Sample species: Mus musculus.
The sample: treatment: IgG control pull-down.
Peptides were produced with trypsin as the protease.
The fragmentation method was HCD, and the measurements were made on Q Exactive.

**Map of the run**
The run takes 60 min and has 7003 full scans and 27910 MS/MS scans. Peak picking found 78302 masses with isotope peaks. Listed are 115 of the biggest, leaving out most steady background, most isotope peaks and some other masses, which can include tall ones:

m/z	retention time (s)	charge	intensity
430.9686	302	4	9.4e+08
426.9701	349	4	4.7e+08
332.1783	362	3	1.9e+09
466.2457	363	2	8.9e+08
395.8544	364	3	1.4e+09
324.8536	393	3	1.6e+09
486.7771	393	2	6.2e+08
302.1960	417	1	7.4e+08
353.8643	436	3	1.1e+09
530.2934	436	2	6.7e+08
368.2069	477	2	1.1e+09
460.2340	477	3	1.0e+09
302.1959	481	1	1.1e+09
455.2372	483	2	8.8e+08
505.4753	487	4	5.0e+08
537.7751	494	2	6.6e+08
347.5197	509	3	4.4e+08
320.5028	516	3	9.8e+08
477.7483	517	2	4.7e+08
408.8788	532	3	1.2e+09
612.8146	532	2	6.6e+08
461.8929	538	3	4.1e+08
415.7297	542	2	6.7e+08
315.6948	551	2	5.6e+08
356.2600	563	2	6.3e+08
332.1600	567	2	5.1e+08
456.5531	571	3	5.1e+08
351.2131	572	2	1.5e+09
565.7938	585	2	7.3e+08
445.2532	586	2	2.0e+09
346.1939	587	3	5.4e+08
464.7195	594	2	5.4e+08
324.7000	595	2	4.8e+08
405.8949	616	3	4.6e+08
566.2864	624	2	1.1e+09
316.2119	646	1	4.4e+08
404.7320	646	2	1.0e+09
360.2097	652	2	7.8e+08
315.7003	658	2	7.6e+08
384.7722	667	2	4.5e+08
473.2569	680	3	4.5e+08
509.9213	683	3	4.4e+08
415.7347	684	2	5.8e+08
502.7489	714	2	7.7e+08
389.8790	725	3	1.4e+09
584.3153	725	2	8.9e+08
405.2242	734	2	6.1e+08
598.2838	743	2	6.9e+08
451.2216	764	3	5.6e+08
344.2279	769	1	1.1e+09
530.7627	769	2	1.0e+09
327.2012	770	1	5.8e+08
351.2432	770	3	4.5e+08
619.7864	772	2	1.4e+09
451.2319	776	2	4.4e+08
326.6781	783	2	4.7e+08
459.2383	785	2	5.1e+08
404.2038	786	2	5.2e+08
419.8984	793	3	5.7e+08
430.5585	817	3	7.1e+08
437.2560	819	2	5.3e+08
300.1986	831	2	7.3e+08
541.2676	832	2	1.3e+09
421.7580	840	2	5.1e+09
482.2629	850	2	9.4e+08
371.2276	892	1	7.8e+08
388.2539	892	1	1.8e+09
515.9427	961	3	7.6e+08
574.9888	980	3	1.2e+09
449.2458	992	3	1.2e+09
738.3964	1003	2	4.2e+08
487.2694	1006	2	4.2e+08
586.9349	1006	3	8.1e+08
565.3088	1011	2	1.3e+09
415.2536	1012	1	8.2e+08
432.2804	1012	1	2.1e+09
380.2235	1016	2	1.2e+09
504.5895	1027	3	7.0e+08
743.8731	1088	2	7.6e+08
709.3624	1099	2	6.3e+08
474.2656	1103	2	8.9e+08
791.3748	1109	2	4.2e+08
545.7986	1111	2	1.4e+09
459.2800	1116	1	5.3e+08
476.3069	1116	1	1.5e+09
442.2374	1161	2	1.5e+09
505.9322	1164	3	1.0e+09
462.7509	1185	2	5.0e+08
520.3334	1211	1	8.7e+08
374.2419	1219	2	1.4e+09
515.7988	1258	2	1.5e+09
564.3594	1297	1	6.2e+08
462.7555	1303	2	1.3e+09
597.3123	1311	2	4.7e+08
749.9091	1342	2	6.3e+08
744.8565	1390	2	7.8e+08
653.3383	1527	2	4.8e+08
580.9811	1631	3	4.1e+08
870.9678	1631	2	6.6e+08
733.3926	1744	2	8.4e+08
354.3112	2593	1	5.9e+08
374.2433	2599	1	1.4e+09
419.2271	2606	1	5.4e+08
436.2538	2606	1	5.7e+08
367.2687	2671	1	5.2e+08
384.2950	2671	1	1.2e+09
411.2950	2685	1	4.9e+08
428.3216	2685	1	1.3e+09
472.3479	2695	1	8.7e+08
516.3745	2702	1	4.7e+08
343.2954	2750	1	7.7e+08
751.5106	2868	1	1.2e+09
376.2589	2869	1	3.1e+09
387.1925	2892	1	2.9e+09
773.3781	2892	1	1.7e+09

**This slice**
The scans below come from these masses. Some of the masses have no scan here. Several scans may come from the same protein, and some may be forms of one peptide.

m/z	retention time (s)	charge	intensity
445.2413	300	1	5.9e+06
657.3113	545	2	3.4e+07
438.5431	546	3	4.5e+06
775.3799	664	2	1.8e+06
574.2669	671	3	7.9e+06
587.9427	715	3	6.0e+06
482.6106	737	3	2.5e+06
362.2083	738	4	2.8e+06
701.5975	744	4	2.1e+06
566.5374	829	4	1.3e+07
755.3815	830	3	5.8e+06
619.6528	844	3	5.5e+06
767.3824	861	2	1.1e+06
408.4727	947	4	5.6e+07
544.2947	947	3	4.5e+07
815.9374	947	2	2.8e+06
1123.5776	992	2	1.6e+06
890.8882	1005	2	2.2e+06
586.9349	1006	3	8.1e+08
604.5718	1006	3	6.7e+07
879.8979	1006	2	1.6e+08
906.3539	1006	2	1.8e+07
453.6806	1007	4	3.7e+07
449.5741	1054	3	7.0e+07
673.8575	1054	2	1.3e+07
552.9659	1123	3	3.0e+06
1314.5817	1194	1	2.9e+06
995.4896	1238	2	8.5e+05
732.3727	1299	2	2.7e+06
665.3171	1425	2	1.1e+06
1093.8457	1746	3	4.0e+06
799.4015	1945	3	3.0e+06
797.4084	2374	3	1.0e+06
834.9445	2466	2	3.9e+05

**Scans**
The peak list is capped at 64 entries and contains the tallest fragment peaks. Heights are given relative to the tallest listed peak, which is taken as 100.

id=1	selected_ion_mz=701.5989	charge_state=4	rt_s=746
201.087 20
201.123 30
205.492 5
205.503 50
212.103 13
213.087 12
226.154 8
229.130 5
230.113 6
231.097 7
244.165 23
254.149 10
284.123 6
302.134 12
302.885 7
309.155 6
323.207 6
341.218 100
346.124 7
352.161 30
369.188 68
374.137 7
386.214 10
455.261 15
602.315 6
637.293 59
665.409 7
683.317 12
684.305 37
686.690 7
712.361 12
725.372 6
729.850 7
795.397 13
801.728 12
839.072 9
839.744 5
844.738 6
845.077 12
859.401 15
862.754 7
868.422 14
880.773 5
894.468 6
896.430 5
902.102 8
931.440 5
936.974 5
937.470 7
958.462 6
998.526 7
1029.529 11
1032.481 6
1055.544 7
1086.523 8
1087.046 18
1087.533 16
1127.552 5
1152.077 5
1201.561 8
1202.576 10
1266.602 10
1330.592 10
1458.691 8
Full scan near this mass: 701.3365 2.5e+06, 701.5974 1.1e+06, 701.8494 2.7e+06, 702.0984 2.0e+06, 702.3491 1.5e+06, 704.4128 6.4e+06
Call: VTAETEN[+0.9840]GKTVTIKEDQVM[+15.9949]Q[+0.9840]QNPPK (prob. 50%) / VTAETEN[+0.9840]GKTVTIKEDQVM[+15.9949]QQ[+0.9840]NPPK (prob. 45%)
The site of the modification is ambiguous.
Protein: Myosin-6 (Myh6, Q02566)
Identified fragments for the first candidate:
- 244.165: y2
- 341.218: y3
- 455.261: y4
- 712.361: y6
- 859.401: y7
- 958.462: y8
- 1086.523: y9
- 1201.561: y10
- 1330.592: y11
- 1458.691: y12
- 729.850: y12 2+
- 936.974: y16 2+
- 1029.529: y18 2+
- 686.690: y18 3+
- 1087.046: y19 2+
- 801.728: y21 3+
- 1266.602: y22 2+
- 844.738: y22 3+
- 868.422: y23 3+
- 902.102: y24 3+
- 201.123: b2
- 931.440: b9
- 1032.481: b10
- 226.154: y2-H2O
- 323.207: y3-H2O
- 795.397: y7-CH4SO
- 894.468: y8-CH4SO
- 254.149: b3-H2O
- 284.123: TAE-H2O internal
- 302.134: TAE internal
- 309.155: NPP internal
- 346.124: TEN[+0.9840] internal
- 845.077: y22 3+ M+1
- 937.470: y16 2+ M+1

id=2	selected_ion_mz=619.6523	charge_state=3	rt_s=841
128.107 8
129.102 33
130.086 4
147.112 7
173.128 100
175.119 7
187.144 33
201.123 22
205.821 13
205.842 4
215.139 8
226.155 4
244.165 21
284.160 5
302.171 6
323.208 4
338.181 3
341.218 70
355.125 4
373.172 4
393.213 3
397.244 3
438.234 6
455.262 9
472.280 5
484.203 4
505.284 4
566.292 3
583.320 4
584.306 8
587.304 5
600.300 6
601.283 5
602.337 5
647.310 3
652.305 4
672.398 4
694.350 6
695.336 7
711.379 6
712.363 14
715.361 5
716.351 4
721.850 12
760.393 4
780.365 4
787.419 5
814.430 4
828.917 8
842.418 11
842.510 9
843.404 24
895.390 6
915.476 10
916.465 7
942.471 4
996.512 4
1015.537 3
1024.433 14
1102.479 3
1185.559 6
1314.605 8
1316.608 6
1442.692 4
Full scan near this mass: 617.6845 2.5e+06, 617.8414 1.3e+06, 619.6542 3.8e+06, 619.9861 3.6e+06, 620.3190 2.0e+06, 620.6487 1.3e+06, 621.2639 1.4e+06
Call: TVTIKEDQVMQQ[+0.9840]NPPK (prob. 70%) / TVTIKEDQVMQ[+0.9840]QNPPK (prob. 25%)
The site of the modification is ambiguous.
Protein: Myosin-6 (Myh6, Q02566)
Identified fragments for the first candidate:
- 147.112: y1
- 244.165: y2
- 341.218: y3
- 455.262: y4
- 584.306: y5
- 712.363: y6
- 843.404: y7
- 942.471: y8
- 1185.559: y10
- 1314.605: y11
- 1442.692: y12
- 721.850: y12 2+
- 828.917: y14 2+
- 201.123: b2
- 302.171: b3
- 672.398: b6
- 787.419: b7
- 915.476: b8
- 129.102: y1-H2O
- 130.086: y1-NH3
- 226.155: y2-H2O
- 323.208: y3-H2O
- 438.234: y4-NH3
- 695.336: y6-NH3
- 284.160: b3-H2O
- 397.244: b4-H2O
- 173.128: a2
- 187.144: TI-CO internal
- 215.139: TI internal
- 373.172: KED internal
- 472.280: TIKE internal

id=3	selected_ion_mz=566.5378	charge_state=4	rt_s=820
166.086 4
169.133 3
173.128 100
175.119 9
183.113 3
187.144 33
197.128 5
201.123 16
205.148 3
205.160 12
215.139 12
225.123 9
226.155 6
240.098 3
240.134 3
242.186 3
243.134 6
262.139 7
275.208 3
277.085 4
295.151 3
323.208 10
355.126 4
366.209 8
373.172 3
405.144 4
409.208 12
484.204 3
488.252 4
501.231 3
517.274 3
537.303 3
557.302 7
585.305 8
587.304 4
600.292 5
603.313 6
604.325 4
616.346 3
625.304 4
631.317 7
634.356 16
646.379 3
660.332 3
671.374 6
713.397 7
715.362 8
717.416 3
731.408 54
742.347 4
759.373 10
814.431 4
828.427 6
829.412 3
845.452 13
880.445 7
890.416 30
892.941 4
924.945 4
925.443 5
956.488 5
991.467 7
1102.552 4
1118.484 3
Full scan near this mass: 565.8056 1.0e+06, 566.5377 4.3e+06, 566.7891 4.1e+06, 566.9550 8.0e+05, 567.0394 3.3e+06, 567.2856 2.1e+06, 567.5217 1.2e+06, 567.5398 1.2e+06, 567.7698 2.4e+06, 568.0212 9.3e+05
Call: TVTIKEDQVM[+15.9949]Q[+0.9840]QNPPKFDK (prob. 55%) / TVTIKEDQVM[+15.9949]QQ[+0.9840]NPPKFDK (prob. 40%)
The site of the modification is ambiguous.
Protein: Myosin-6 (Myh6, Q02566)
Identified fragments for the first candidate:
- 262.139: y2
- 409.208: y3
- 537.303: y4
- 634.356: y5
- 731.408: y6
- 366.209: y6 2+
- 845.452: y7
- 1102.552: y9
- 625.304: y10 2+
- 924.945: y15 2+
- 201.123: b2
- 616.346: y5-H2O
- 713.397: y6-H2O
- 828.427: y7-NH3
- 956.488: y8-NH3
- 892.941: y15-CH4SO 2+
- 183.113: b2-H2O
- 173.128: a2
- 187.144: TI-CO internal
- 197.128: TI-H2O internal
- 215.139: TI internal
- 226.155: PK internal
- 242.186: IK internal
- 277.085: M[+15.9949]Q[+0.9840] internal
- 323.208: PPK internal
- 373.172: KED internal
- 405.144: M[+15.9949]Q[+0.9840]Q internal
- 488.252: PKFD internal
- 501.231: KEDQ internal
- 585.305: PPKFD internal
- 925.443: y15 2+ M+1

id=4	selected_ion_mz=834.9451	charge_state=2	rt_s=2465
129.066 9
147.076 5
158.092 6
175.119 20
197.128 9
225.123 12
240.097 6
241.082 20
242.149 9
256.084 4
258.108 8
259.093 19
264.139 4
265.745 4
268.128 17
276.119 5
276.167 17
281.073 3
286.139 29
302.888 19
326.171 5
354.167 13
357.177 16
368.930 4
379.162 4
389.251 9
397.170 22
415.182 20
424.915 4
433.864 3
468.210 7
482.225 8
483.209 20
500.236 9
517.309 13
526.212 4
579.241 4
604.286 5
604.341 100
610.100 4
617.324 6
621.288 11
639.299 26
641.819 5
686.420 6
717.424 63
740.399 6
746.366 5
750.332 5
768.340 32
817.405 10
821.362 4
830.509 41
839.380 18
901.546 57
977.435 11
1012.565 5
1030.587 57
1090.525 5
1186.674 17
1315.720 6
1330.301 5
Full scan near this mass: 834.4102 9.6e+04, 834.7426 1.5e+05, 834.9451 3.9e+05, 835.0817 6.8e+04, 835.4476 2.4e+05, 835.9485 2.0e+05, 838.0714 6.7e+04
Call: [-17.0265]-QLDEK[+42.0106]EALISQLTR (prob. 80%) / [-17.0265]-QLEDK[+42.0106]EALISQLTR (prob. 20%)
Two adjacent residues could be the other way round.
Protein: Myosin-7 (Myh7, Q91Z83), if the peptide is right
Identified fragments for the first candidate:
- 175.119: y1
- 276.167: y2
- 389.251: y3
- 517.309: y4
- 604.341: y5
- 717.424: y6
- 830.509: y7
- 901.546: y8
- 1030.587: y9
- 225.123: b2
- 639.299: b5
- 768.340: b6
- 839.380: b7
- 158.092: y1-NH3
- 621.288: b5-H2O
- 750.332: b6-H2O
- 821.362: b7-H2O
- 197.128: a2
- 242.149: QL internal
- 397.170: DEK[+42.0106]-H2O internal
- 415.182: DEK[+42.0106] internal
- 500.236: EK[+42.0106]EA internal

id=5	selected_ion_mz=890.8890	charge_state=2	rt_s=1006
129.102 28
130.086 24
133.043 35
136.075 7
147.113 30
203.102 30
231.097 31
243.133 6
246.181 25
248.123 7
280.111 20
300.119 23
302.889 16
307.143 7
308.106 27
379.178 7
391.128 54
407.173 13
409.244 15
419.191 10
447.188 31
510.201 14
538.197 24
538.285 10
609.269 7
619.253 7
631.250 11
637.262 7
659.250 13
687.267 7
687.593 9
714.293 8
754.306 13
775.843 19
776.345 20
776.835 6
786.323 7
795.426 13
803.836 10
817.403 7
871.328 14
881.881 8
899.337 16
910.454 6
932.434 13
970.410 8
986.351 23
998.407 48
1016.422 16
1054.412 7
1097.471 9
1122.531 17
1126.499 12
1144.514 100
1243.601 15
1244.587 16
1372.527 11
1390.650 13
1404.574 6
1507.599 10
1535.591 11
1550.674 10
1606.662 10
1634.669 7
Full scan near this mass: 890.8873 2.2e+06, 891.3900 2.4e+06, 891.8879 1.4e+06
Call: TEC[+57.0215]FVPDDKEEYVK + a sodium ion in place of a proton (+21.982 Da) (site open) (prob. 90%)
Protein: Myosin-6 (Myh6, Q02566)
Identified fragments:
- 147.113: y1
- 246.181: y2
- 409.244: y3
- 538.285: y4
- 795.426: y6
- 910.454: y7
- 1144.514: y9
- 1390.650: y11
- 1550.674: y12
- 775.843: y12 2+
- 231.097: b2
- 391.128: b3
- 538.197: b4
- 637.262: b5
- 871.328: b7
- 986.351: b8
- 1372.527: b11
- 1535.591: b12
- 1634.669: b13
- 129.102: y1-H2O
- 130.086: y1-NH3
- 1126.499: y9-H2O
- 619.253: b5-H2O
- 203.102: a2
- 510.201: a4
- 609.269: a5
- 1507.599: a12
- 1606.662: a13
- 881.881: parent-H2O 2+
- 280.111: C[+57.0215]F-CO internal
- 308.106: C[+57.0215]F internal
- 407.173: C[+57.0215]FV internal
- 133.043: immonium C(cam)
- 136.075: immonium Y
- 776.345: y12 2+ M+1

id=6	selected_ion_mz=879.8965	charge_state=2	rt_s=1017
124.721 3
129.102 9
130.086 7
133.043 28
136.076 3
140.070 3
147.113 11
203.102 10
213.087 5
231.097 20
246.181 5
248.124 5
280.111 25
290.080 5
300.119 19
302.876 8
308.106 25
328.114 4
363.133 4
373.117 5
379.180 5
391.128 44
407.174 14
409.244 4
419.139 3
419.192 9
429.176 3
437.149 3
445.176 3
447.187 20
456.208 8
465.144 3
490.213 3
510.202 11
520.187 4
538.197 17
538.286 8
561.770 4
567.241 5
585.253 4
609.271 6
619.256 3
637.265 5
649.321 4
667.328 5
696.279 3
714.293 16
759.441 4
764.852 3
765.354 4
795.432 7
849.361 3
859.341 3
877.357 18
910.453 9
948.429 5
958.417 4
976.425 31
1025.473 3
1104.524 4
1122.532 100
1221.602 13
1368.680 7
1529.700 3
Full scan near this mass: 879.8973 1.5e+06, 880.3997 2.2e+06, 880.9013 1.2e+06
Compared with scan 5, this peptide measures about 21.99 Da lighter. Recurring here: that scan's b4, b5, y1, y2, y3, y4, y6 and y7. Moved by the same mass, divided by the ion's charge: scan 5's y9 to 1122.532, y11 to 1368.680, y12 2+ to 764.852.
Call: TEC[+57.0215]FVPDDKEEYVK (prob. 99%)
Protein: Myosin-6 (Myh6, Q02566)
Identified fragments:
- 147.113: y1
- 246.181: y2
- 409.244: y3
- 538.286: y4
- 667.328: y5
- 795.432: y6
- 910.453: y7
- 1025.473: y8
- 1122.532: y9
- 561.770: y9 2+
- 1221.602: y10
- 1368.680: y11
- 764.852: y12 2+
- 231.097: b2
- 391.128: b3
- 538.197: b4
- 637.265: b5
- 129.102: y1-H2O
- 130.086: y1-NH3
- 649.321: y5-H2O
- 1104.524: y9-H2O
- 213.087: b2-H2O
- 373.117: b3-H2O
- 520.187: b4-H2O
- 619.256: b5-H2O
- 203.102: a2
- 363.133: a3
- 510.202: a4
- 609.271: a5
- 280.111: C[+57.0215]F-CO internal
- 290.080: EC[+57.0215] internal
- 308.106: C[+57.0215]F internal
- 328.114: PDD internal
- 407.174: C[+57.0215]FV internal
- 419.139: EC[+57.0215]F-H2O internal
- 437.149: EC[+57.0215]F internal
- 456.208: PDDK internal
- 585.253: PDDKE internal
- 714.293: PDDKEE internal
- 133.043: immonium C(cam)
- 136.076: immonium Y
- 765.354: y12 2+ M+1

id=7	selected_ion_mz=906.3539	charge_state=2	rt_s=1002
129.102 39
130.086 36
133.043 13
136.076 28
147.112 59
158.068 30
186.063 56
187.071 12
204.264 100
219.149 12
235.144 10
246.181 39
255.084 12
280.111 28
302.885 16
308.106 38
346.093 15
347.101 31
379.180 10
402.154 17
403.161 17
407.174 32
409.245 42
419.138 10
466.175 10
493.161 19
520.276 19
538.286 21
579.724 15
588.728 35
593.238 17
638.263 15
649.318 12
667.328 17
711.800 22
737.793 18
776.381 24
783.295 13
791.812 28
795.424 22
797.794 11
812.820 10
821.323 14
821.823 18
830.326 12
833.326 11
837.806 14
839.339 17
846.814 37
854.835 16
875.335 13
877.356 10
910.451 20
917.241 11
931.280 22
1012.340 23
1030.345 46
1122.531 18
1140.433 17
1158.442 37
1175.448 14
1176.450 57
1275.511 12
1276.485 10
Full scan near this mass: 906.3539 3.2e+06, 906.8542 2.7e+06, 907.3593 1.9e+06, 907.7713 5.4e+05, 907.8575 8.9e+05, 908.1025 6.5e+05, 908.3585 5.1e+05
Against scan 6, this peptide measures about 52.91 Da heavier. The peaks in common include that scan's y1, y2, y3, y4, y5, y6 and y7. Moved by the same mass: scan 6's y9 to 1175.448.
Call: TEC[+57.0215]FVPDDKEEYVK + an iron(III) ion in place of three protons (+52.911 Da) (site open) (prob. 90%)
Protein: Myosin-6 (Myh6, Q02566)
Identified fragments:
- 147.112: y1
- 246.181: y2
- 409.245: y3
- 538.286: y4
- 667.328: y5
- 795.424: y6
- 910.451: y7
- 1175.448: y9
- 129.102: y1-H2O
- 130.086: y1-NH3
- 520.276: y4-H2O
- 649.318: y5-H2O
- 407.174: C[+57.0215]FV internal
- 133.043: immonium C(cam)
- 136.076: immonium Y

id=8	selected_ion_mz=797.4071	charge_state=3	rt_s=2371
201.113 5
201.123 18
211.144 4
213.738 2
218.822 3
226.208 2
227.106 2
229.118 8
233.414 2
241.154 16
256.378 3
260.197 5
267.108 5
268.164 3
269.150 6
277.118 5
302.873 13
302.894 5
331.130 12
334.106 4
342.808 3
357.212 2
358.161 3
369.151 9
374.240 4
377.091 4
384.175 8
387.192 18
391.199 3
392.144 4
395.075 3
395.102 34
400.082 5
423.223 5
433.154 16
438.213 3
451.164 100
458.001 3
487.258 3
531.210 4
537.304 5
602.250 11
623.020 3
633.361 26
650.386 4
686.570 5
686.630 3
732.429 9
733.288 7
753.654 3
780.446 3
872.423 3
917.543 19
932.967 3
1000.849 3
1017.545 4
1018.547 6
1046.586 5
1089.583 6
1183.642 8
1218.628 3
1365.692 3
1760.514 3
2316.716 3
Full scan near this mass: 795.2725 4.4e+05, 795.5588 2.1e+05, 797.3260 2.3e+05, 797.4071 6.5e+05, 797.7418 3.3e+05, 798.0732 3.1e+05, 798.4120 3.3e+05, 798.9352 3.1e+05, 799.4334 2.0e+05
Call: [+26.0157]-IEDM[+15.9949]AMLTFLHEPAVLYNLK (prob. 90%)
Protein: Myosin-6 (Myh6, Q02566) (or a close relative)
Identified fragments:
- 260.197: y2
- 374.240: y3
- 537.304: y4
- 650.386: y5
- 917.543: y8
- 1046.586: y9
- 1183.642: y10
- 269.150: b2
- 384.175: b3
- 531.210: b4
- 602.250: b5
- 733.288: b6
- 357.212: y3-NH3
- 633.361: y5-NH3
- 732.429: y6-NH3
- 241.154: a2
- 268.164: PAV internal
- 334.106: DM[+15.9949]A internal
- 391.199: LYN internal

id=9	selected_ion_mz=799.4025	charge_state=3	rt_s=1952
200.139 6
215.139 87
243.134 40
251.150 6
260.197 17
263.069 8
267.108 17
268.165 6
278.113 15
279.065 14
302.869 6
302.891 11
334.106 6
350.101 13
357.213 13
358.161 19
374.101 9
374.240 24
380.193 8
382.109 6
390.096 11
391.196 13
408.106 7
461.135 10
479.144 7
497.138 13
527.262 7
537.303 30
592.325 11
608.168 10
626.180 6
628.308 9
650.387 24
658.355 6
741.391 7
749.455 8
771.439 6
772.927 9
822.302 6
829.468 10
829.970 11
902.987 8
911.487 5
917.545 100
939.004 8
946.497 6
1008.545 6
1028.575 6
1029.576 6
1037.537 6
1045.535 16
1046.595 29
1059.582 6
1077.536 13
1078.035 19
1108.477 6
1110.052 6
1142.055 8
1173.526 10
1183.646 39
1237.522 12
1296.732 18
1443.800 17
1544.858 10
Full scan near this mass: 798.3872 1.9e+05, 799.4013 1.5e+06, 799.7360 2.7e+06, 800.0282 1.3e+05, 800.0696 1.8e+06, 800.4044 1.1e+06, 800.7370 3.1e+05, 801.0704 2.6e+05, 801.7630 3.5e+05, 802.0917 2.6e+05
Relative to scan 8, the neutral mass is about 5.99 Da heavier. The peaks in common include scan 8's y2, y3, y4, y5, y8, y9 and y10.
Call: IEDM[+31.9898]AM[+15.9949]LTFLHEPAVLYNLK (prob. 85%) / something else (prob. 15%)
Protein: Myosin-6 (Myh6, Q02566) (or a close relative)
Identified fragments:
- 260.197: y2
- 374.240: y3
- 537.303: y4
- 650.387: y5
- 749.455: y6
- 917.545: y8
- 1046.595: y9
- 1183.646: y10
- 592.325: y10 2+
- 1296.732: y11
- 1443.800: y12
- 1544.858: y13
- 772.927: y13 2+
- 829.468: y14 2+
- 902.987: y15 2+
- 1077.536: y18 2+
- 1142.055: y19 2+
- 243.134: b2
- 358.161: b3
- 357.213: y3-NH3
- 1028.575: y9-H2O
- 1045.535: y18-CH4SO 2+
- 1110.052: y19-CH4SO 2+
- 215.139: a2
- 251.150: LH internal
- 267.108: HE internal
- 268.165: PAV internal
- 278.113: YN internal
- 279.065: DM[+31.9898] internal
- 350.101: DM[+31.9898]A internal
- 380.193: LHE internal
- 382.109: M[+31.9898]AM[+15.9949] internal
- 390.096: EDM[+31.9898]-H2O internal
- 391.196: LYN internal
- 408.106: EDM[+31.9898] internal
- 479.144: EDM[+31.9898]A internal
- 497.138: DM[+31.9898]AM[+15.9949] internal
- 527.262: FLHE internal
- 658.355: PAVLYN internal
- 829.970: y14 2+ M+1
- 1029.576: y9-H2O M+1
- 1078.035: y18 2+ M+1

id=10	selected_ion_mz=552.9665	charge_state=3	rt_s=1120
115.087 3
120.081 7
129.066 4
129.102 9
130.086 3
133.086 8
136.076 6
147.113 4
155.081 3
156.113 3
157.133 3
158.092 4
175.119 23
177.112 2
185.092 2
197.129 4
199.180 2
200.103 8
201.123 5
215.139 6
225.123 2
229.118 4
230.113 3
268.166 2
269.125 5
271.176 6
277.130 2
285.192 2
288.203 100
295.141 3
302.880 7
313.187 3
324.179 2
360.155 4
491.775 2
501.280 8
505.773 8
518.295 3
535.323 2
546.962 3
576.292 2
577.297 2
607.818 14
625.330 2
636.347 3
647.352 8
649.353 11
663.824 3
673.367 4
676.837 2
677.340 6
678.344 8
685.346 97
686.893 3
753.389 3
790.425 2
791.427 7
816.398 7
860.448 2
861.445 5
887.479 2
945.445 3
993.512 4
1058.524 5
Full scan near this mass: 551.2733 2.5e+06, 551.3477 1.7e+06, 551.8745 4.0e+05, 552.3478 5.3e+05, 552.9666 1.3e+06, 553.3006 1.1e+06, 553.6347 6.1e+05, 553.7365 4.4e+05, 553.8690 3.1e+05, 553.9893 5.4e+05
Call: [+26.0157]-ERLEAQTRPFDIR (prob. 75%) / something else (prob. 25%)
Protein: Myosin-6 (Myh6, Q02566), if the peptide is right
Identified fragments:
- 175.119: y1
- 288.203: y2
- 647.352: y5
- 324.179: y5 2+
- 673.367: y11 2+
- 501.280: y12 3+
- 625.330: b5
- 753.389: b6
- 505.773: b8 2+
- 685.346: b11 2+
- 158.092: y1-NH3
- 271.176: y2-NH3
- 887.479: y7-NH3
- 607.818: y10-H2O 2+
- 295.141: b2-NH3
- 993.512: b8-NH3
- 676.837: b11-NH3 2+
- 546.962: parent-H2O 3+
- 200.103: AQ internal
- 201.123: DI-CO internal
- 229.118: DI internal
- 230.113: QT internal
- 360.155: PFD internal
- 120.081: immonium F

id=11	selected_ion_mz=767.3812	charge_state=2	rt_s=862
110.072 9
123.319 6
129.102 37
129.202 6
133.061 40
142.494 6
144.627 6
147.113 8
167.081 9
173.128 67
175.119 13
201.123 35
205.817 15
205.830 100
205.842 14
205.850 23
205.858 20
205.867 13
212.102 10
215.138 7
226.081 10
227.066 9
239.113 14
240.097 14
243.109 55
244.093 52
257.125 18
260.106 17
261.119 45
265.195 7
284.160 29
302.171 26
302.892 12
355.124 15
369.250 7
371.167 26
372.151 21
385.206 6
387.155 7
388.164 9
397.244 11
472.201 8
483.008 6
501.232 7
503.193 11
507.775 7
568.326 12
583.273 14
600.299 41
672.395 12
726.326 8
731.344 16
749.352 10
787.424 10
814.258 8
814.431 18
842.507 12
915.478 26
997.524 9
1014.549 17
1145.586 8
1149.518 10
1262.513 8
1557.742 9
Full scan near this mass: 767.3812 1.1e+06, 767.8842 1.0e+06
Call: TVTIKEDQVMQQN (prob. 99%)
Protein: Myosin-6 (Myh6, Q02566)
Identified fragments:
- 133.061: y1
- 261.119: y2
- 201.123: b2
- 302.171: b3
- 672.395: b6
- 787.424: b7
- 915.478: b8
- 1014.549: b9
- 507.775: b9 2+
- 1145.586: b10
- 243.109: y2-H2O
- 244.093: y2-NH3
- 371.167: y3-H2O
- 372.151: y3-NH3
- 503.193: y4-NH3
- 284.160: b3-H2O
- 397.244: b4-H2O
- 385.206: b7-H2O 2+
- 997.524: b9-NH3
- 173.128: a2
- 388.164: MQQ internal
- 472.201: EDQV internal
- 501.232: KEDQ internal

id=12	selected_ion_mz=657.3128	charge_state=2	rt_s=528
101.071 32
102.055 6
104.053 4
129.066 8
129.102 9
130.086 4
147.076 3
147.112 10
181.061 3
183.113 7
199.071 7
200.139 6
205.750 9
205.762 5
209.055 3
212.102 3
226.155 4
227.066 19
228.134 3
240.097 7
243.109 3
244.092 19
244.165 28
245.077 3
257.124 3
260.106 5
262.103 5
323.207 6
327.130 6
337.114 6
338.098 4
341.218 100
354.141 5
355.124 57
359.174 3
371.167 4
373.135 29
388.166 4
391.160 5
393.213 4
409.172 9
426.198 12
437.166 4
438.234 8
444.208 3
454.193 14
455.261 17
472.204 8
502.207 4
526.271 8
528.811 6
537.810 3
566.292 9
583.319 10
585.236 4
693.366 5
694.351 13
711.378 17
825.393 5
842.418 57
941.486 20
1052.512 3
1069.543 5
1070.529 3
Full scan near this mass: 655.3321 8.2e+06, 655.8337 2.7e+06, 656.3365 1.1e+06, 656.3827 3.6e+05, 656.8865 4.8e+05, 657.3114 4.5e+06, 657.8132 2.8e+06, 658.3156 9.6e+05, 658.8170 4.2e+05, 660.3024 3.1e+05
Call: EDQVMQQNPPK (prob. 99%)
Protein: Myosin-6 (Myh6, Q02566) (or a close relative)
Identified fragments:
- 147.112: y1
- 244.165: y2
- 341.218: y3
- 455.261: y4
- 583.319: y5
- 711.378: y6
- 842.418: y7
- 941.486: y8
- 1069.543: y9
- 245.077: b2
- 373.135: b3
- 472.204: b4
- 129.102: y1-H2O
- 130.086: y1-NH3
- 226.155: y2-H2O
- 323.207: y3-H2O
- 438.234: y4-NH3
- 566.292: y5-NH3
- 694.351: y6-NH3
- 825.393: y7-NH3
- 1052.512: y9-NH3
- 227.066: b2-H2O
- 355.124: b3-H2O
- 454.193: b4-H2O
- 585.236: b5-H2O
- 102.055: a1
- 444.208: a4
- 200.139: QV-CO internal
- 212.102: NP internal
- 228.134: QV internal
- 243.109: QN internal
- 244.092: DQ internal
- 257.124: QQ internal
- 260.106: MQ internal
- 359.174: QVM internal
- 371.167: QQN internal
- 388.166: MQQ internal
- 502.207: MQQN internal
- 101.071: immonium Q
- 104.053: immonium M

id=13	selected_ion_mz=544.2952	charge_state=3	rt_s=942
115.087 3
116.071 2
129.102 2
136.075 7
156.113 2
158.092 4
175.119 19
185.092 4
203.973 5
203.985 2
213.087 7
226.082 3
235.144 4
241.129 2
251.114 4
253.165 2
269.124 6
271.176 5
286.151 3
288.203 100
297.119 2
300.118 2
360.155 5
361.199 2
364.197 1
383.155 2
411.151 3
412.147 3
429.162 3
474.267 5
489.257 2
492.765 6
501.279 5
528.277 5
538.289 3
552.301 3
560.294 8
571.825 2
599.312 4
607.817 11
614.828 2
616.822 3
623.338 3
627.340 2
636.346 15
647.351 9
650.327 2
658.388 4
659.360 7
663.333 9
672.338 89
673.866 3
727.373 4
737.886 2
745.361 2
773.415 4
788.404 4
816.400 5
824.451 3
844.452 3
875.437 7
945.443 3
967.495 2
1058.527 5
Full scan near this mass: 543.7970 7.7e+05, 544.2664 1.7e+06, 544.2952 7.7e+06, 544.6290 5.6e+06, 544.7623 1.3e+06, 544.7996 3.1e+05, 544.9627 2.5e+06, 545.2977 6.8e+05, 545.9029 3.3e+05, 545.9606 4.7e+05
Call: ERLEAQTRPFDIR (prob. 99%)
Protein: Myosin-6 (Myh6, Q02566)
Identified fragments:
- 175.119: y1
- 288.203: y2
- 647.351: y5
- 552.301: y9 2+
- 616.822: y10 2+
- 501.279: y12 3+
- 286.151: b2
- 528.277: b4
- 599.312: b5
- 727.373: b6
- 492.765: b8 2+
- 614.828: b10 2+
- 672.338: b11 2+
- 158.092: y1-NH3
- 271.176: y2-NH3
- 607.817: y10-H2O 2+
- 269.124: b2-NH3
- 967.495: b8-NH3
- 663.333: b11-H2O 2+
- 538.289: parent-H2O 3+
- 360.155: PFD internal
Another precursor seems to contribute: ENADLAGELR, 2+, precursor 544.27. Ions: y4 474.267, y6 658.388, y7 773.415, y8 844.452

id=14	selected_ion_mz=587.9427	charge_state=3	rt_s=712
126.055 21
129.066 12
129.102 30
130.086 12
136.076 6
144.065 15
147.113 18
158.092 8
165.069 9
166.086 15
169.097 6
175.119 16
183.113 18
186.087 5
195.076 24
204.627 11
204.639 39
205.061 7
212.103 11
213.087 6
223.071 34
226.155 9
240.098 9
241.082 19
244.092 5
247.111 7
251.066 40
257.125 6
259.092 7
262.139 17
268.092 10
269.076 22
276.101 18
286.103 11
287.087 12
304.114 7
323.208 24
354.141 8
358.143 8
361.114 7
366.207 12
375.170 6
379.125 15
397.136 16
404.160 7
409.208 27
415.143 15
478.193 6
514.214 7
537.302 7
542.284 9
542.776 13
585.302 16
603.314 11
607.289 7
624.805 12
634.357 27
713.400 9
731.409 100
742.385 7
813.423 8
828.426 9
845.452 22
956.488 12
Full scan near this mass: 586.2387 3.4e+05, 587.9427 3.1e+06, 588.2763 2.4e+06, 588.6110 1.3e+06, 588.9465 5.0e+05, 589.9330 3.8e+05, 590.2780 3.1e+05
Call: [+42.0106]-EDQVM[+15.9949]QQNPPKFDK (prob. 80%) / something else (prob. 20%)
Protein: Myosin-6 (Myh6, Q02566) (or a close relative), if the peptide is right
Identified fragments:
- 147.113: y1
- 262.139: y2
- 409.208: y3
- 537.302: y4
- 634.357: y5
- 731.409: y6
- 366.207: y6 2+
- 845.452: y7
- 624.805: y10 2+
- 287.087: b2
- 415.143: b3
- 514.214: b4
- 129.102: y1-H2O
- 130.086: y1-NH3
- 713.400: y6-H2O
- 828.426: y7-NH3
- 956.488: y8-NH3
- 542.284: y9-H2O 2+
- 542.776: y9-NH3 2+
- 269.076: b2-H2O
- 397.136: b3-H2O
- 144.065: a1
- 259.092: a2
- 212.103: NP internal
- 226.155: PK internal
- 244.092: DQ internal
- 247.111: VM[+15.9949] internal
- 257.125: QQ internal
- 276.101: M[+15.9949]Q internal
- 323.208: PPK internal
- 375.170: QVM[+15.9949] internal
- 404.160: M[+15.9949]QQ internal
- 585.302: PPKFD internal

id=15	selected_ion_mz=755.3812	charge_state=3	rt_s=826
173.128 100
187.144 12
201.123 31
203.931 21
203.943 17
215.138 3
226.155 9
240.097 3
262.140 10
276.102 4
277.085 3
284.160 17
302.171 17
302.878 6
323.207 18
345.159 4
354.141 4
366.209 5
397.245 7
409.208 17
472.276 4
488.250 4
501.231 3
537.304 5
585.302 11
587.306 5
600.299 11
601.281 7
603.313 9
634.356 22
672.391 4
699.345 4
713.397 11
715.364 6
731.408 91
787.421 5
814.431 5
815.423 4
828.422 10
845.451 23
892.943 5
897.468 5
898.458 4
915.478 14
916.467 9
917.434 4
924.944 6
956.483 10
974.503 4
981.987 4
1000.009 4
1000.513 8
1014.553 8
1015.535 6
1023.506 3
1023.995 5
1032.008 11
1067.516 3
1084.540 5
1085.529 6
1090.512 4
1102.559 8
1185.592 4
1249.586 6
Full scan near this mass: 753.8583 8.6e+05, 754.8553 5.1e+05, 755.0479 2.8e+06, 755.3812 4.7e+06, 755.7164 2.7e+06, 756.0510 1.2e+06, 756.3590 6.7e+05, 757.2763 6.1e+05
Call: TVTIKEDQVM[+15.9949]QQ[+0.9840]NPPKFDK as its M+1 isotope (prob. 90%)
Protein: Myosin-6 (Myh6, Q02566)
Identified fragments:
- 262.140: y2
- 409.208: y3
- 537.304: y4
- 634.356: y5
- 731.408: y6
- 366.209: y6 2+
- 845.451: y7
- 974.503: y8
- 1102.559: y9
- 1249.586: y10
- 924.944: y15 2+
- 1032.008: y17 2+
- 201.123: b2
- 302.171: b3
- 672.391: b6
- 787.421: b7
- 915.478: b8
- 1014.553: b9
- 713.397: y6-H2O
- 828.422: y7-NH3
- 956.483: y8-H2O
- 1084.540: y9-H2O
- 1085.529: y9-NH3
- 1185.592: y10-CH4SO
- 892.943: y15-CH4SO 2+
- 1000.009: y17-CH4SO 2+
- 284.160: b3-H2O
- 397.245: b4-H2O
- 897.468: b8-H2O
- 898.458: b8-NH3
- 173.128: a2
- 187.144: TI-CO internal
- 215.138: TI internal
- 226.155: PK internal
- 276.102: M[+15.9949]Q internal
- 323.207: PPK internal
- 472.276: TIKE internal
- 488.250: PKFD internal
- 501.231: KEDQ internal
- 585.302: PPKFD internal
- 1000.513: y17-CH4SO 2+ M+1

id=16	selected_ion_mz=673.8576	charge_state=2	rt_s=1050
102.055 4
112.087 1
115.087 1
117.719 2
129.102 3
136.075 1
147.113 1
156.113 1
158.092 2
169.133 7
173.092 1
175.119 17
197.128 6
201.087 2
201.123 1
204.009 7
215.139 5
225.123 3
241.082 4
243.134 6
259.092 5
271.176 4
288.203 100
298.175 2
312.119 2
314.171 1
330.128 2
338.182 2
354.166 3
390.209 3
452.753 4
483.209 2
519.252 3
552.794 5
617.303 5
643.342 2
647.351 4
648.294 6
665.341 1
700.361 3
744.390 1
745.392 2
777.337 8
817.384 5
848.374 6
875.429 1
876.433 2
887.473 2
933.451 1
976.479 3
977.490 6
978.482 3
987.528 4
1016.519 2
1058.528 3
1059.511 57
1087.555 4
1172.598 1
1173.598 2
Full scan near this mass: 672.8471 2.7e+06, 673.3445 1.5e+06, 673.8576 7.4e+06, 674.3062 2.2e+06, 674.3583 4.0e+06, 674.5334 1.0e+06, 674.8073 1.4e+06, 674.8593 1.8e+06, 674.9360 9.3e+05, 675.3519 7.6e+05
Compared with scan 13, the neutral mass is about 284.16 Da lighter. The peaks in common include that scan's y1, y2 and y5.
Call: LEAQ[+0.9840]TRPFDIR (prob. 99%)
Protein: Myosin-6 (Myh6, Q02566)
Identified fragments:
- 175.119: y1
- 288.203: y2
- 647.351: y5
- 452.753: y7 2+
- 552.794: y9 2+
- 243.134: b2
- 314.171: b3
- 700.361: b6
- 1059.511: b9
- 1172.598: b10
- 158.092: y1-NH3
- 271.176: y2-NH3
- 887.473: y7-NH3
- 1016.519: y8-NH3
- 1087.555: y9-NH3
- 225.123: b2-H2O
- 390.209: b7-H2O 2+
- 215.139: a2
- 665.341: parent-NH3 2+
- 173.092: EA-CO internal
- 201.087: EA internal
- 312.119: EAQ[+0.9840]-H2O internal
- 330.128: EAQ[+0.9840] internal
- 102.055: immonium E
- 112.087: immonium R-NH3

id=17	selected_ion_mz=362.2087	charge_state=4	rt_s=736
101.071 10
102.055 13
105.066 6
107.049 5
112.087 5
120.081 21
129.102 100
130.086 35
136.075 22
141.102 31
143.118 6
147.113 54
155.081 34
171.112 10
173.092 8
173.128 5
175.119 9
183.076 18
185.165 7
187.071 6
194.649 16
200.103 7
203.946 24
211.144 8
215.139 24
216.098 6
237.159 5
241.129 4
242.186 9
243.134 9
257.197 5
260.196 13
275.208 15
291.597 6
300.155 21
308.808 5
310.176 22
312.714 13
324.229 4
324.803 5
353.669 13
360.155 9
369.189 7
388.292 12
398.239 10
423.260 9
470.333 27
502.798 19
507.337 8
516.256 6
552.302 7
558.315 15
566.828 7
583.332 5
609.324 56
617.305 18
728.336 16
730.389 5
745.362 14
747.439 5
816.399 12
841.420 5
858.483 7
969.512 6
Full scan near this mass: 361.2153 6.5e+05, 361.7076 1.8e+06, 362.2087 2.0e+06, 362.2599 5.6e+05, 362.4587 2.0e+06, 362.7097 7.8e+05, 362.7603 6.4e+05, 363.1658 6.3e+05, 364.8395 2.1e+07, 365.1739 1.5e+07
Call: LEAQTRPFDLKK (prob. 99%)
Protein: Myosin-7 (Myh7, Q91Z83)
Identified fragments:
- 147.113: y1
- 275.208: y2
- 388.292: y3
- 194.649: y3 2+
- 747.439: y6
- 502.798: y8 2+
- 566.828: y9 2+
- 243.134: b2
- 129.102: y1-H2O
- 130.086: y1-NH3
- 257.197: y2-H2O
- 558.315: y9-NH3 2+
- 215.139: a2
- 360.155: PFD internal
- 516.256: RPFD internal
- 101.071: immonium Q
- 102.055: immonium E
- 112.087: immonium R-NH3
- 120.081: immonium F

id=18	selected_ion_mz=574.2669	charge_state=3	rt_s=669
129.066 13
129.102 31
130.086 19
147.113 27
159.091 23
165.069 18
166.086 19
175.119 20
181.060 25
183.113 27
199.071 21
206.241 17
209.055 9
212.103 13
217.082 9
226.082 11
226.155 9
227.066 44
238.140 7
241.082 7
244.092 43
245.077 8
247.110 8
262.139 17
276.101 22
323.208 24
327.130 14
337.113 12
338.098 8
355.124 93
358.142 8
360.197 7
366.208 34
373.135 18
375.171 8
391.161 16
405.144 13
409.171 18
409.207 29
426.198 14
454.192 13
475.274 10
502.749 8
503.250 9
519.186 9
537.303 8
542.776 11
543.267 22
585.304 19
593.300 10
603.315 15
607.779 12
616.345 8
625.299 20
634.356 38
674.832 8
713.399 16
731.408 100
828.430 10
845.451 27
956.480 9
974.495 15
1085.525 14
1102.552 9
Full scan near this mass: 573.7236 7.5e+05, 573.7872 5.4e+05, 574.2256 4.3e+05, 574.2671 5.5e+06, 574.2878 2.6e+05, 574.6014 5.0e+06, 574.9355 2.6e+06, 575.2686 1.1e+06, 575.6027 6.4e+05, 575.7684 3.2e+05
Compared with scan 12, the neutral mass is about 407.17 Da heavier. Shared peaks include that scan's b2, b3 and y1.
Call: EDQVM[+15.9949]QQ[+0.9840]NPPKFDK (prob. 95%)
Protein: Myosin-6 (Myh6, Q02566) (or a close relative)
Identified fragments:
- 147.113: y1
- 262.139: y2
- 409.207: y3
- 537.303: y4
- 634.356: y5
- 731.408: y6
- 366.208: y6 2+
- 845.451: y7
- 974.495: y8
- 1102.552: y9
- 625.299: y10 2+
- 674.832: y11 2+
- 245.077: b2
- 373.135: b3
- 129.102: y1-H2O
- 130.086: y1-NH3
- 616.345: y5-H2O
- 713.399: y6-H2O
- 828.430: y7-NH3
- 956.480: y8-H2O
- 1085.525: y9-NH3
- 542.776: y9-H2O 2+
- 543.267: y9-NH3 2+
- 593.300: y10-CH4SO 2+
- 227.066: b2-H2O
- 355.124: b3-H2O
- 454.192: b4-H2O
- 217.082: a2
- 212.103: NP internal
- 226.155: PK internal
- 244.092: DQ internal
- 247.110: VM[+15.9949] internal
- 276.101: M[+15.9949]Q internal
- 323.208: PPK internal
- 375.171: QVM[+15.9949] internal
- 405.144: M[+15.9949]QQ[+0.9840] internal
- 519.186: M[+15.9949]QQ[+0.9840]N internal
- 585.304: PPKFD internal

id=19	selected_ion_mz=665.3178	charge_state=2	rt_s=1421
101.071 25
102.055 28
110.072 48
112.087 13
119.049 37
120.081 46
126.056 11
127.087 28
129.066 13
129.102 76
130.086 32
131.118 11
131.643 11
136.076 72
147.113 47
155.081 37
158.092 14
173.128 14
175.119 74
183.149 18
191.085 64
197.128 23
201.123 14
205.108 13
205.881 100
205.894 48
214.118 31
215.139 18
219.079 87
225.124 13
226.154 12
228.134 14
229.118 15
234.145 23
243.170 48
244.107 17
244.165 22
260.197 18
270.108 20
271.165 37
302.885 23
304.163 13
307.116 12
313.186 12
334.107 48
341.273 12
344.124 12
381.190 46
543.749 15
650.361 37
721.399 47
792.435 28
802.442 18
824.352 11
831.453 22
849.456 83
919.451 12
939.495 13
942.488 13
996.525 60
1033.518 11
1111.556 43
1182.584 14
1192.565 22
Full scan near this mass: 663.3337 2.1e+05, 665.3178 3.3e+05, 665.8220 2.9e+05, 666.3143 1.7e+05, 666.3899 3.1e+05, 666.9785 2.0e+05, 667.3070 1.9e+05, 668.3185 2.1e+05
Call: M[+15.9949]ADFGAAAQYLR (prob. 99%)
Protein: Myosin-6 (Myh6, Q02566)
Identified fragments:
- 175.119: y1
- 650.361: y5
- 721.399: y6
- 792.435: y7
- 849.456: y8
- 996.525: y9
- 1111.556: y10
- 1182.584: y11
- 219.079: b2
- 334.107: b3
- 158.092: y1-NH3
- 155.081: b2-CH4SO
- 270.108: b3-CH4SO
- 191.085: a2
- 214.118: AAA internal
- 101.071: immonium Q
- 112.087: immonium R-NH3
- 120.081: immonium F
- 136.076: immonium Y

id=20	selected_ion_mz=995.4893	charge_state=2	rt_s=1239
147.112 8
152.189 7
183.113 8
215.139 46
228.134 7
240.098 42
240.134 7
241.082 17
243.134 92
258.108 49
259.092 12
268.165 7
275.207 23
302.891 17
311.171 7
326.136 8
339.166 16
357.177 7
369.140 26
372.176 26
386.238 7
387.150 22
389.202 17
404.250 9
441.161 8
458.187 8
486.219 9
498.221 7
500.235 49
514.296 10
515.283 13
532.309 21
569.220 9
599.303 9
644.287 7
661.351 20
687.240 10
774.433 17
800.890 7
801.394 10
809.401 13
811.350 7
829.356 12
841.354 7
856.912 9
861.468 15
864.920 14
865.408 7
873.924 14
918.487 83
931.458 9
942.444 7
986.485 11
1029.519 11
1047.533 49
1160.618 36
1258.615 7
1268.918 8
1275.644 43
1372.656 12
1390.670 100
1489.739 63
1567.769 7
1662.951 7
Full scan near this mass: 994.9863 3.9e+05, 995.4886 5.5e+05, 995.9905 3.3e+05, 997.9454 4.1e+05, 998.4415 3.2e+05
Call: LEQQTDDLEGSLEQEKK (prob. 99%)
Protein: a variant or close relative of Myosin-6 (Myh6, Q02566)
Identified fragments:
- 147.112: y1
- 275.207: y2
- 404.250: y3
- 532.309: y4
- 661.351: y5
- 774.433: y6
- 861.468: y7
- 918.487: y8
- 1047.533: y9
- 1160.618: y10
- 1275.644: y11
- 1390.670: y12
- 243.134: b2
- 386.238: y3-H2O
- 514.296: y4-H2O
- 515.283: y4-NH3
- 1029.519: y9-H2O
- 1258.615: y11-NH3
- 1372.656: y12-H2O
- 865.408: y15-H2O 2+
- 215.139: a2
- 986.485: parent-H2O 2+
- 240.098: EQ-H2O internal
- 258.108: EQ internal
- 369.140: EQE-H2O internal
- 387.150: EQE internal
- 500.235: LEQE internal

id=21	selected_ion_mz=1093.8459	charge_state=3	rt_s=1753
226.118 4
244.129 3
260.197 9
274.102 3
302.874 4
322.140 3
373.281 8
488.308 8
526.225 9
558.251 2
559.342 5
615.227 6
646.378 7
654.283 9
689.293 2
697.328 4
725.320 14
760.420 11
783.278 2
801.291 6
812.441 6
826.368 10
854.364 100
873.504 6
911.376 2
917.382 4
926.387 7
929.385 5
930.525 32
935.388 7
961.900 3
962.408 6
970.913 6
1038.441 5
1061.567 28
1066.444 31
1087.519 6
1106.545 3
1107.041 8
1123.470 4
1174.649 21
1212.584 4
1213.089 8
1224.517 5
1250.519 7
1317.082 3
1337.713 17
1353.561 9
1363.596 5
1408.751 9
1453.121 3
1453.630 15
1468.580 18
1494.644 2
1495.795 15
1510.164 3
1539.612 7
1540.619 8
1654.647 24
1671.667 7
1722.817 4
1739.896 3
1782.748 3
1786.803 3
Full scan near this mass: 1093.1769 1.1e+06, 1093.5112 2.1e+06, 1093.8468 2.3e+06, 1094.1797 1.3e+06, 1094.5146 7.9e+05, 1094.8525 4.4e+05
Call: [-17.0265]-QREEQAEPDGTEVADKAGYLM[+15.9949]GLNSAEMLK (prob. 60%) / [-17.0265]-QREEQAEPDGTEVADKAGYLMGLNSAEM[+15.9949]LK (prob. 25%)
The site of the modification is ambiguous.
Protein: a variant or close relative of Myosin-6 (Myh6, Q02566)
Identified fragments for the first candidate:
- 260.197: y2
- 526.225: b4
- 654.283: b5
- 725.320: b6
- 854.364: b7
- 1066.444: b9
- 1123.470: b10
- 1224.517: b11
- 1353.561: b12
- 697.328: a6
- 826.368: a7
- 274.102: DGT internal

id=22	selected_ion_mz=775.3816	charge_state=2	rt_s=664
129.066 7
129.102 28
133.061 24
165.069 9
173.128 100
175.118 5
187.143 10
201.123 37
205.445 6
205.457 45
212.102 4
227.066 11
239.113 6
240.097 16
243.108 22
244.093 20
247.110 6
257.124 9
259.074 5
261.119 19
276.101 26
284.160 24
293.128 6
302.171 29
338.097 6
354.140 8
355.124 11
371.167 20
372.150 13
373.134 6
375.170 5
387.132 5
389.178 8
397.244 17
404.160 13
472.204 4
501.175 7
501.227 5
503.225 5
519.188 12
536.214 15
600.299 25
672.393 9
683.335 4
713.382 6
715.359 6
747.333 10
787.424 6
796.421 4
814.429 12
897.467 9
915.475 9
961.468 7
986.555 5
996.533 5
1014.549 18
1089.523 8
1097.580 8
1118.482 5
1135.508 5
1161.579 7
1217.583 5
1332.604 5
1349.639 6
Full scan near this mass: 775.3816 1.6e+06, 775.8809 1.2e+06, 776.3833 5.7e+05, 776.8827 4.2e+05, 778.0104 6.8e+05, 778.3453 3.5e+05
Compared with scan 11, this peptide measures about 16.00 Da heavier. Shared peaks include that scan's b2, b3, b6, b7, b8, b9, y1 and y2. Moved by the same mass: that scan's b10 to 1161.579.
Call: TVTIKEDQVM[+15.9949]QQN (prob. 99%)
Protein: Myosin-6 (Myh6, Q02566)
Identified fragments:
- 133.061: y1
- 261.119: y2
- 389.178: y3
- 536.214: y4
- 1135.508: y9
- 1349.639: y11
- 201.123: b2
- 302.171: b3
- 672.393: b6
- 787.424: b7
- 915.475: b8
- 1014.549: b9
- 1161.579: b10
- 243.108: y2-H2O
- 244.093: y2-NH3
- 371.167: y3-H2O
- 372.150: y3-NH3
- 519.188: y4-NH3
- 1118.482: y9-NH3
- 1332.604: y11-NH3
- 284.160: b3-H2O
- 397.244: b4-H2O
- 897.467: b8-H2O
- 996.533: b9-H2O
- 1097.580: b10-CH4SO
- 173.128: a2
- 986.555: a9
- 247.110: VM[+15.9949] internal
- 257.124: QQ internal
- 276.101: M[+15.9949]Q internal
- 355.124: EDQ-H2O internal
- 373.134: EDQ internal
- 375.170: QVM[+15.9949] internal
- 404.160: M[+15.9949]QQ internal
- 472.204: EDQV internal
- 501.227: KEDQ internal
- 503.225: QVM[+15.9949]Q internal

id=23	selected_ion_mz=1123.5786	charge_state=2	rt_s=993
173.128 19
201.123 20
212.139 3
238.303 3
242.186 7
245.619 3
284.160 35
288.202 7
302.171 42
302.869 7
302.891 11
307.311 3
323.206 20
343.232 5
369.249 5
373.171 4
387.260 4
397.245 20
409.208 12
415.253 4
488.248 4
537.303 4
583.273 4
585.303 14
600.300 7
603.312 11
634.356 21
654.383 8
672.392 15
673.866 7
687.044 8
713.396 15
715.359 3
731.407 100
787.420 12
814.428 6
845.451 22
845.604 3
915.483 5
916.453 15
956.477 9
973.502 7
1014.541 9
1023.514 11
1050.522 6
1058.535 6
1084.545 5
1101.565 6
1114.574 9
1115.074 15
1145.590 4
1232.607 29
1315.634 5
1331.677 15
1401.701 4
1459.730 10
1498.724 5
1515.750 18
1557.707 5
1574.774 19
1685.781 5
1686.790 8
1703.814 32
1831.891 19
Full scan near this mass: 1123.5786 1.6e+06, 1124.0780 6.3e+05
Relative to scan 11, the neutral mass is about 712.39 Da heavier. Shared peaks include that scan's b2, b3, b6, b7, b8, b9 and b10. Shifted by that mass: that scan's y1 to 845.451 (y7 here), y2 to 973.502 (y8 here).
Call: TVTIKEDQVMQQNPPKFDK (prob. 99%)
Protein: Myosin-6 (Myh6, Q02566)
Identified fragments:
- 409.208: y3
- 537.303: y4
- 634.356: y5
- 731.407: y6
- 845.451: y7
- 973.502: y8
- 1101.565: y9
- 1232.607: y10
- 1331.677: y11
- 1459.730: y12
- 1574.774: y13
- 1703.814: y14
- 1831.891: y15
- 916.453: y15 2+
- 1023.514: y17 2+
- 201.123: b2
- 302.171: b3
- 415.253: b4
- 672.392: b6
- 787.420: b7
- 915.483: b8
- 1014.541: b9
- 1145.590: b10
- 1401.701: b12
- 1515.750: b13
- 1050.522: b18 2+
- 713.396: y6-H2O
- 956.477: y8-NH3
- 1084.545: y9-NH3
- 1685.781: y14-H2O
- 1686.790: y14-NH3
- 284.160: b3-H2O
- 397.245: b4-H2O
- 654.383: b6-H2O
- 1498.724: b13-NH3
- 173.128: a2
- 387.260: a4
- 1114.574: parent-H2O 2+
- 1115.074: parent-NH3 2+
- 242.186: IK internal
- 323.206: PPK internal
- 343.232: TIK internal
- 373.171: KED internal
- 488.248: PKFD internal
- 585.303: PPKFD internal

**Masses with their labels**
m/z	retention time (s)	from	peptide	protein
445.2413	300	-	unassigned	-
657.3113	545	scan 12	EDQVMQQNPPK	Myh6 (or a close relative)
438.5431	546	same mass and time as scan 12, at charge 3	EDQVMQQNPPK	Myh6 (or a close relative)
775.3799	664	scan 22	TVTIKEDQVM[+15.9949]QQN	Myh6
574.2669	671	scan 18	EDQVM[+15.9949]QQ[+0.9840]NPPKFDK	Myh6 (or a close relative)
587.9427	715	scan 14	[+42.0106]-EDQVM[+15.9949]QQNPPKFDK (uncertain)	Myh6 (or a close relative), if the peptide is right
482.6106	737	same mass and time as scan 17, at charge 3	LEAQTRPFDLKK	Myh7
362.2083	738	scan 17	LEAQTRPFDLKK	Myh7
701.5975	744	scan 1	VTAETEN[+0.9840]GKTVTIKEDQVM[+15.9949]Q[+0.9840]QNPPK (site uncertain)	Myh6
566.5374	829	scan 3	TVTIKEDQVM[+15.9949]Q[+0.9840]QNPPKFDK (site uncertain)	Myh6
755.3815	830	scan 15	TVTIKEDQVM[+15.9949]QQ[+0.9840]NPPKFDK as its M+1 isotope	Myh6
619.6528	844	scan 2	TVTIKEDQVMQQ[+0.9840]NPPK (site uncertain)	Myh6
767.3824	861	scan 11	TVTIKEDQVMQQN	Myh6
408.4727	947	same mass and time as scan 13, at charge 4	ERLEAQTRPFDIR	Myh6
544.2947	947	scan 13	ERLEAQTRPFDIR	Myh6
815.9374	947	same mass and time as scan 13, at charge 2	ERLEAQTRPFDIR	Myh6
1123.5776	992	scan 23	TVTIKEDQVMQQNPPKFDK	Myh6
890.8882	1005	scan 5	TEC[+57.0215]FVPDDKEEYVK and a sodium ion in place of a proton (+21.982 Da), position not fixed by the fragments	Myh6
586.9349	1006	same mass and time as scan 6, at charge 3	TEC[+57.0215]FVPDDKEEYVK	Myh6
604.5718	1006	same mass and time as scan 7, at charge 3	TEC[+57.0215]FVPDDKEEYVK plus an iron(III) ion in place of three protons (+52.911 Da), site not determined	Myh6
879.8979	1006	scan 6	TEC[+57.0215]FVPDDKEEYVK	Myh6
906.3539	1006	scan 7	TEC[+57.0215]FVPDDKEEYVK and an iron(III) ion in place of three protons (+52.911 Da), position not fixed by the fragments	Myh6
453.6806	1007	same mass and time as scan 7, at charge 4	TEC[+57.0215]FVPDDKEEYVK plus an iron(III) ion in place of three protons (+52.911 Da), site not determined	Myh6
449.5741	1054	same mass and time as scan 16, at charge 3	LEAQ[+0.9840]TRPFDIR	Myh6
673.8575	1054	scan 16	LEAQ[+0.9840]TRPFDIR	Myh6
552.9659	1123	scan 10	[+26.0157]-ERLEAQTRPFDIR (uncertain)	Myh6, if the peptide is right
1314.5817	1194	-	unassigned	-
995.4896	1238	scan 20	LEQQTDDLEGSLEQEKK	a variant or close relative of Myh6
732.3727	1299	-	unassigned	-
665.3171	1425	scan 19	M[+15.9949]ADFGAAAQYLR	Myh6
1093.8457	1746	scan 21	[-17.0265]-QREEQAEPDGTEVADKAGYLM[+15.9949]GLNSAEMLK (site uncertain)	a variant or close relative of Myh6
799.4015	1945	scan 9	IEDM[+31.9898]AM[+15.9949]LTFLHEPAVLYNLK	Myh6 (or a close relative)
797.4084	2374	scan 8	[+26.0157]-IEDM[+15.9949]AMLTFLHEPAVLYNLK	Myh6 (or a close relative)
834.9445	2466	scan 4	[-17.0265]-QLDEK[+42.0106]EALISQLTR (uncertain)	Myh7, if the peptide is right

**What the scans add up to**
- Scans 1, 2, 3, 5, 6, 7, 8, 9, 11, 12, 13, 15, 16, 18, 19, 20, 21, 22 and 23: 13 peptides of Myosin-6 (Myh6, Q02566) or of its close relatives. Scans 10 and 14 may belong here too.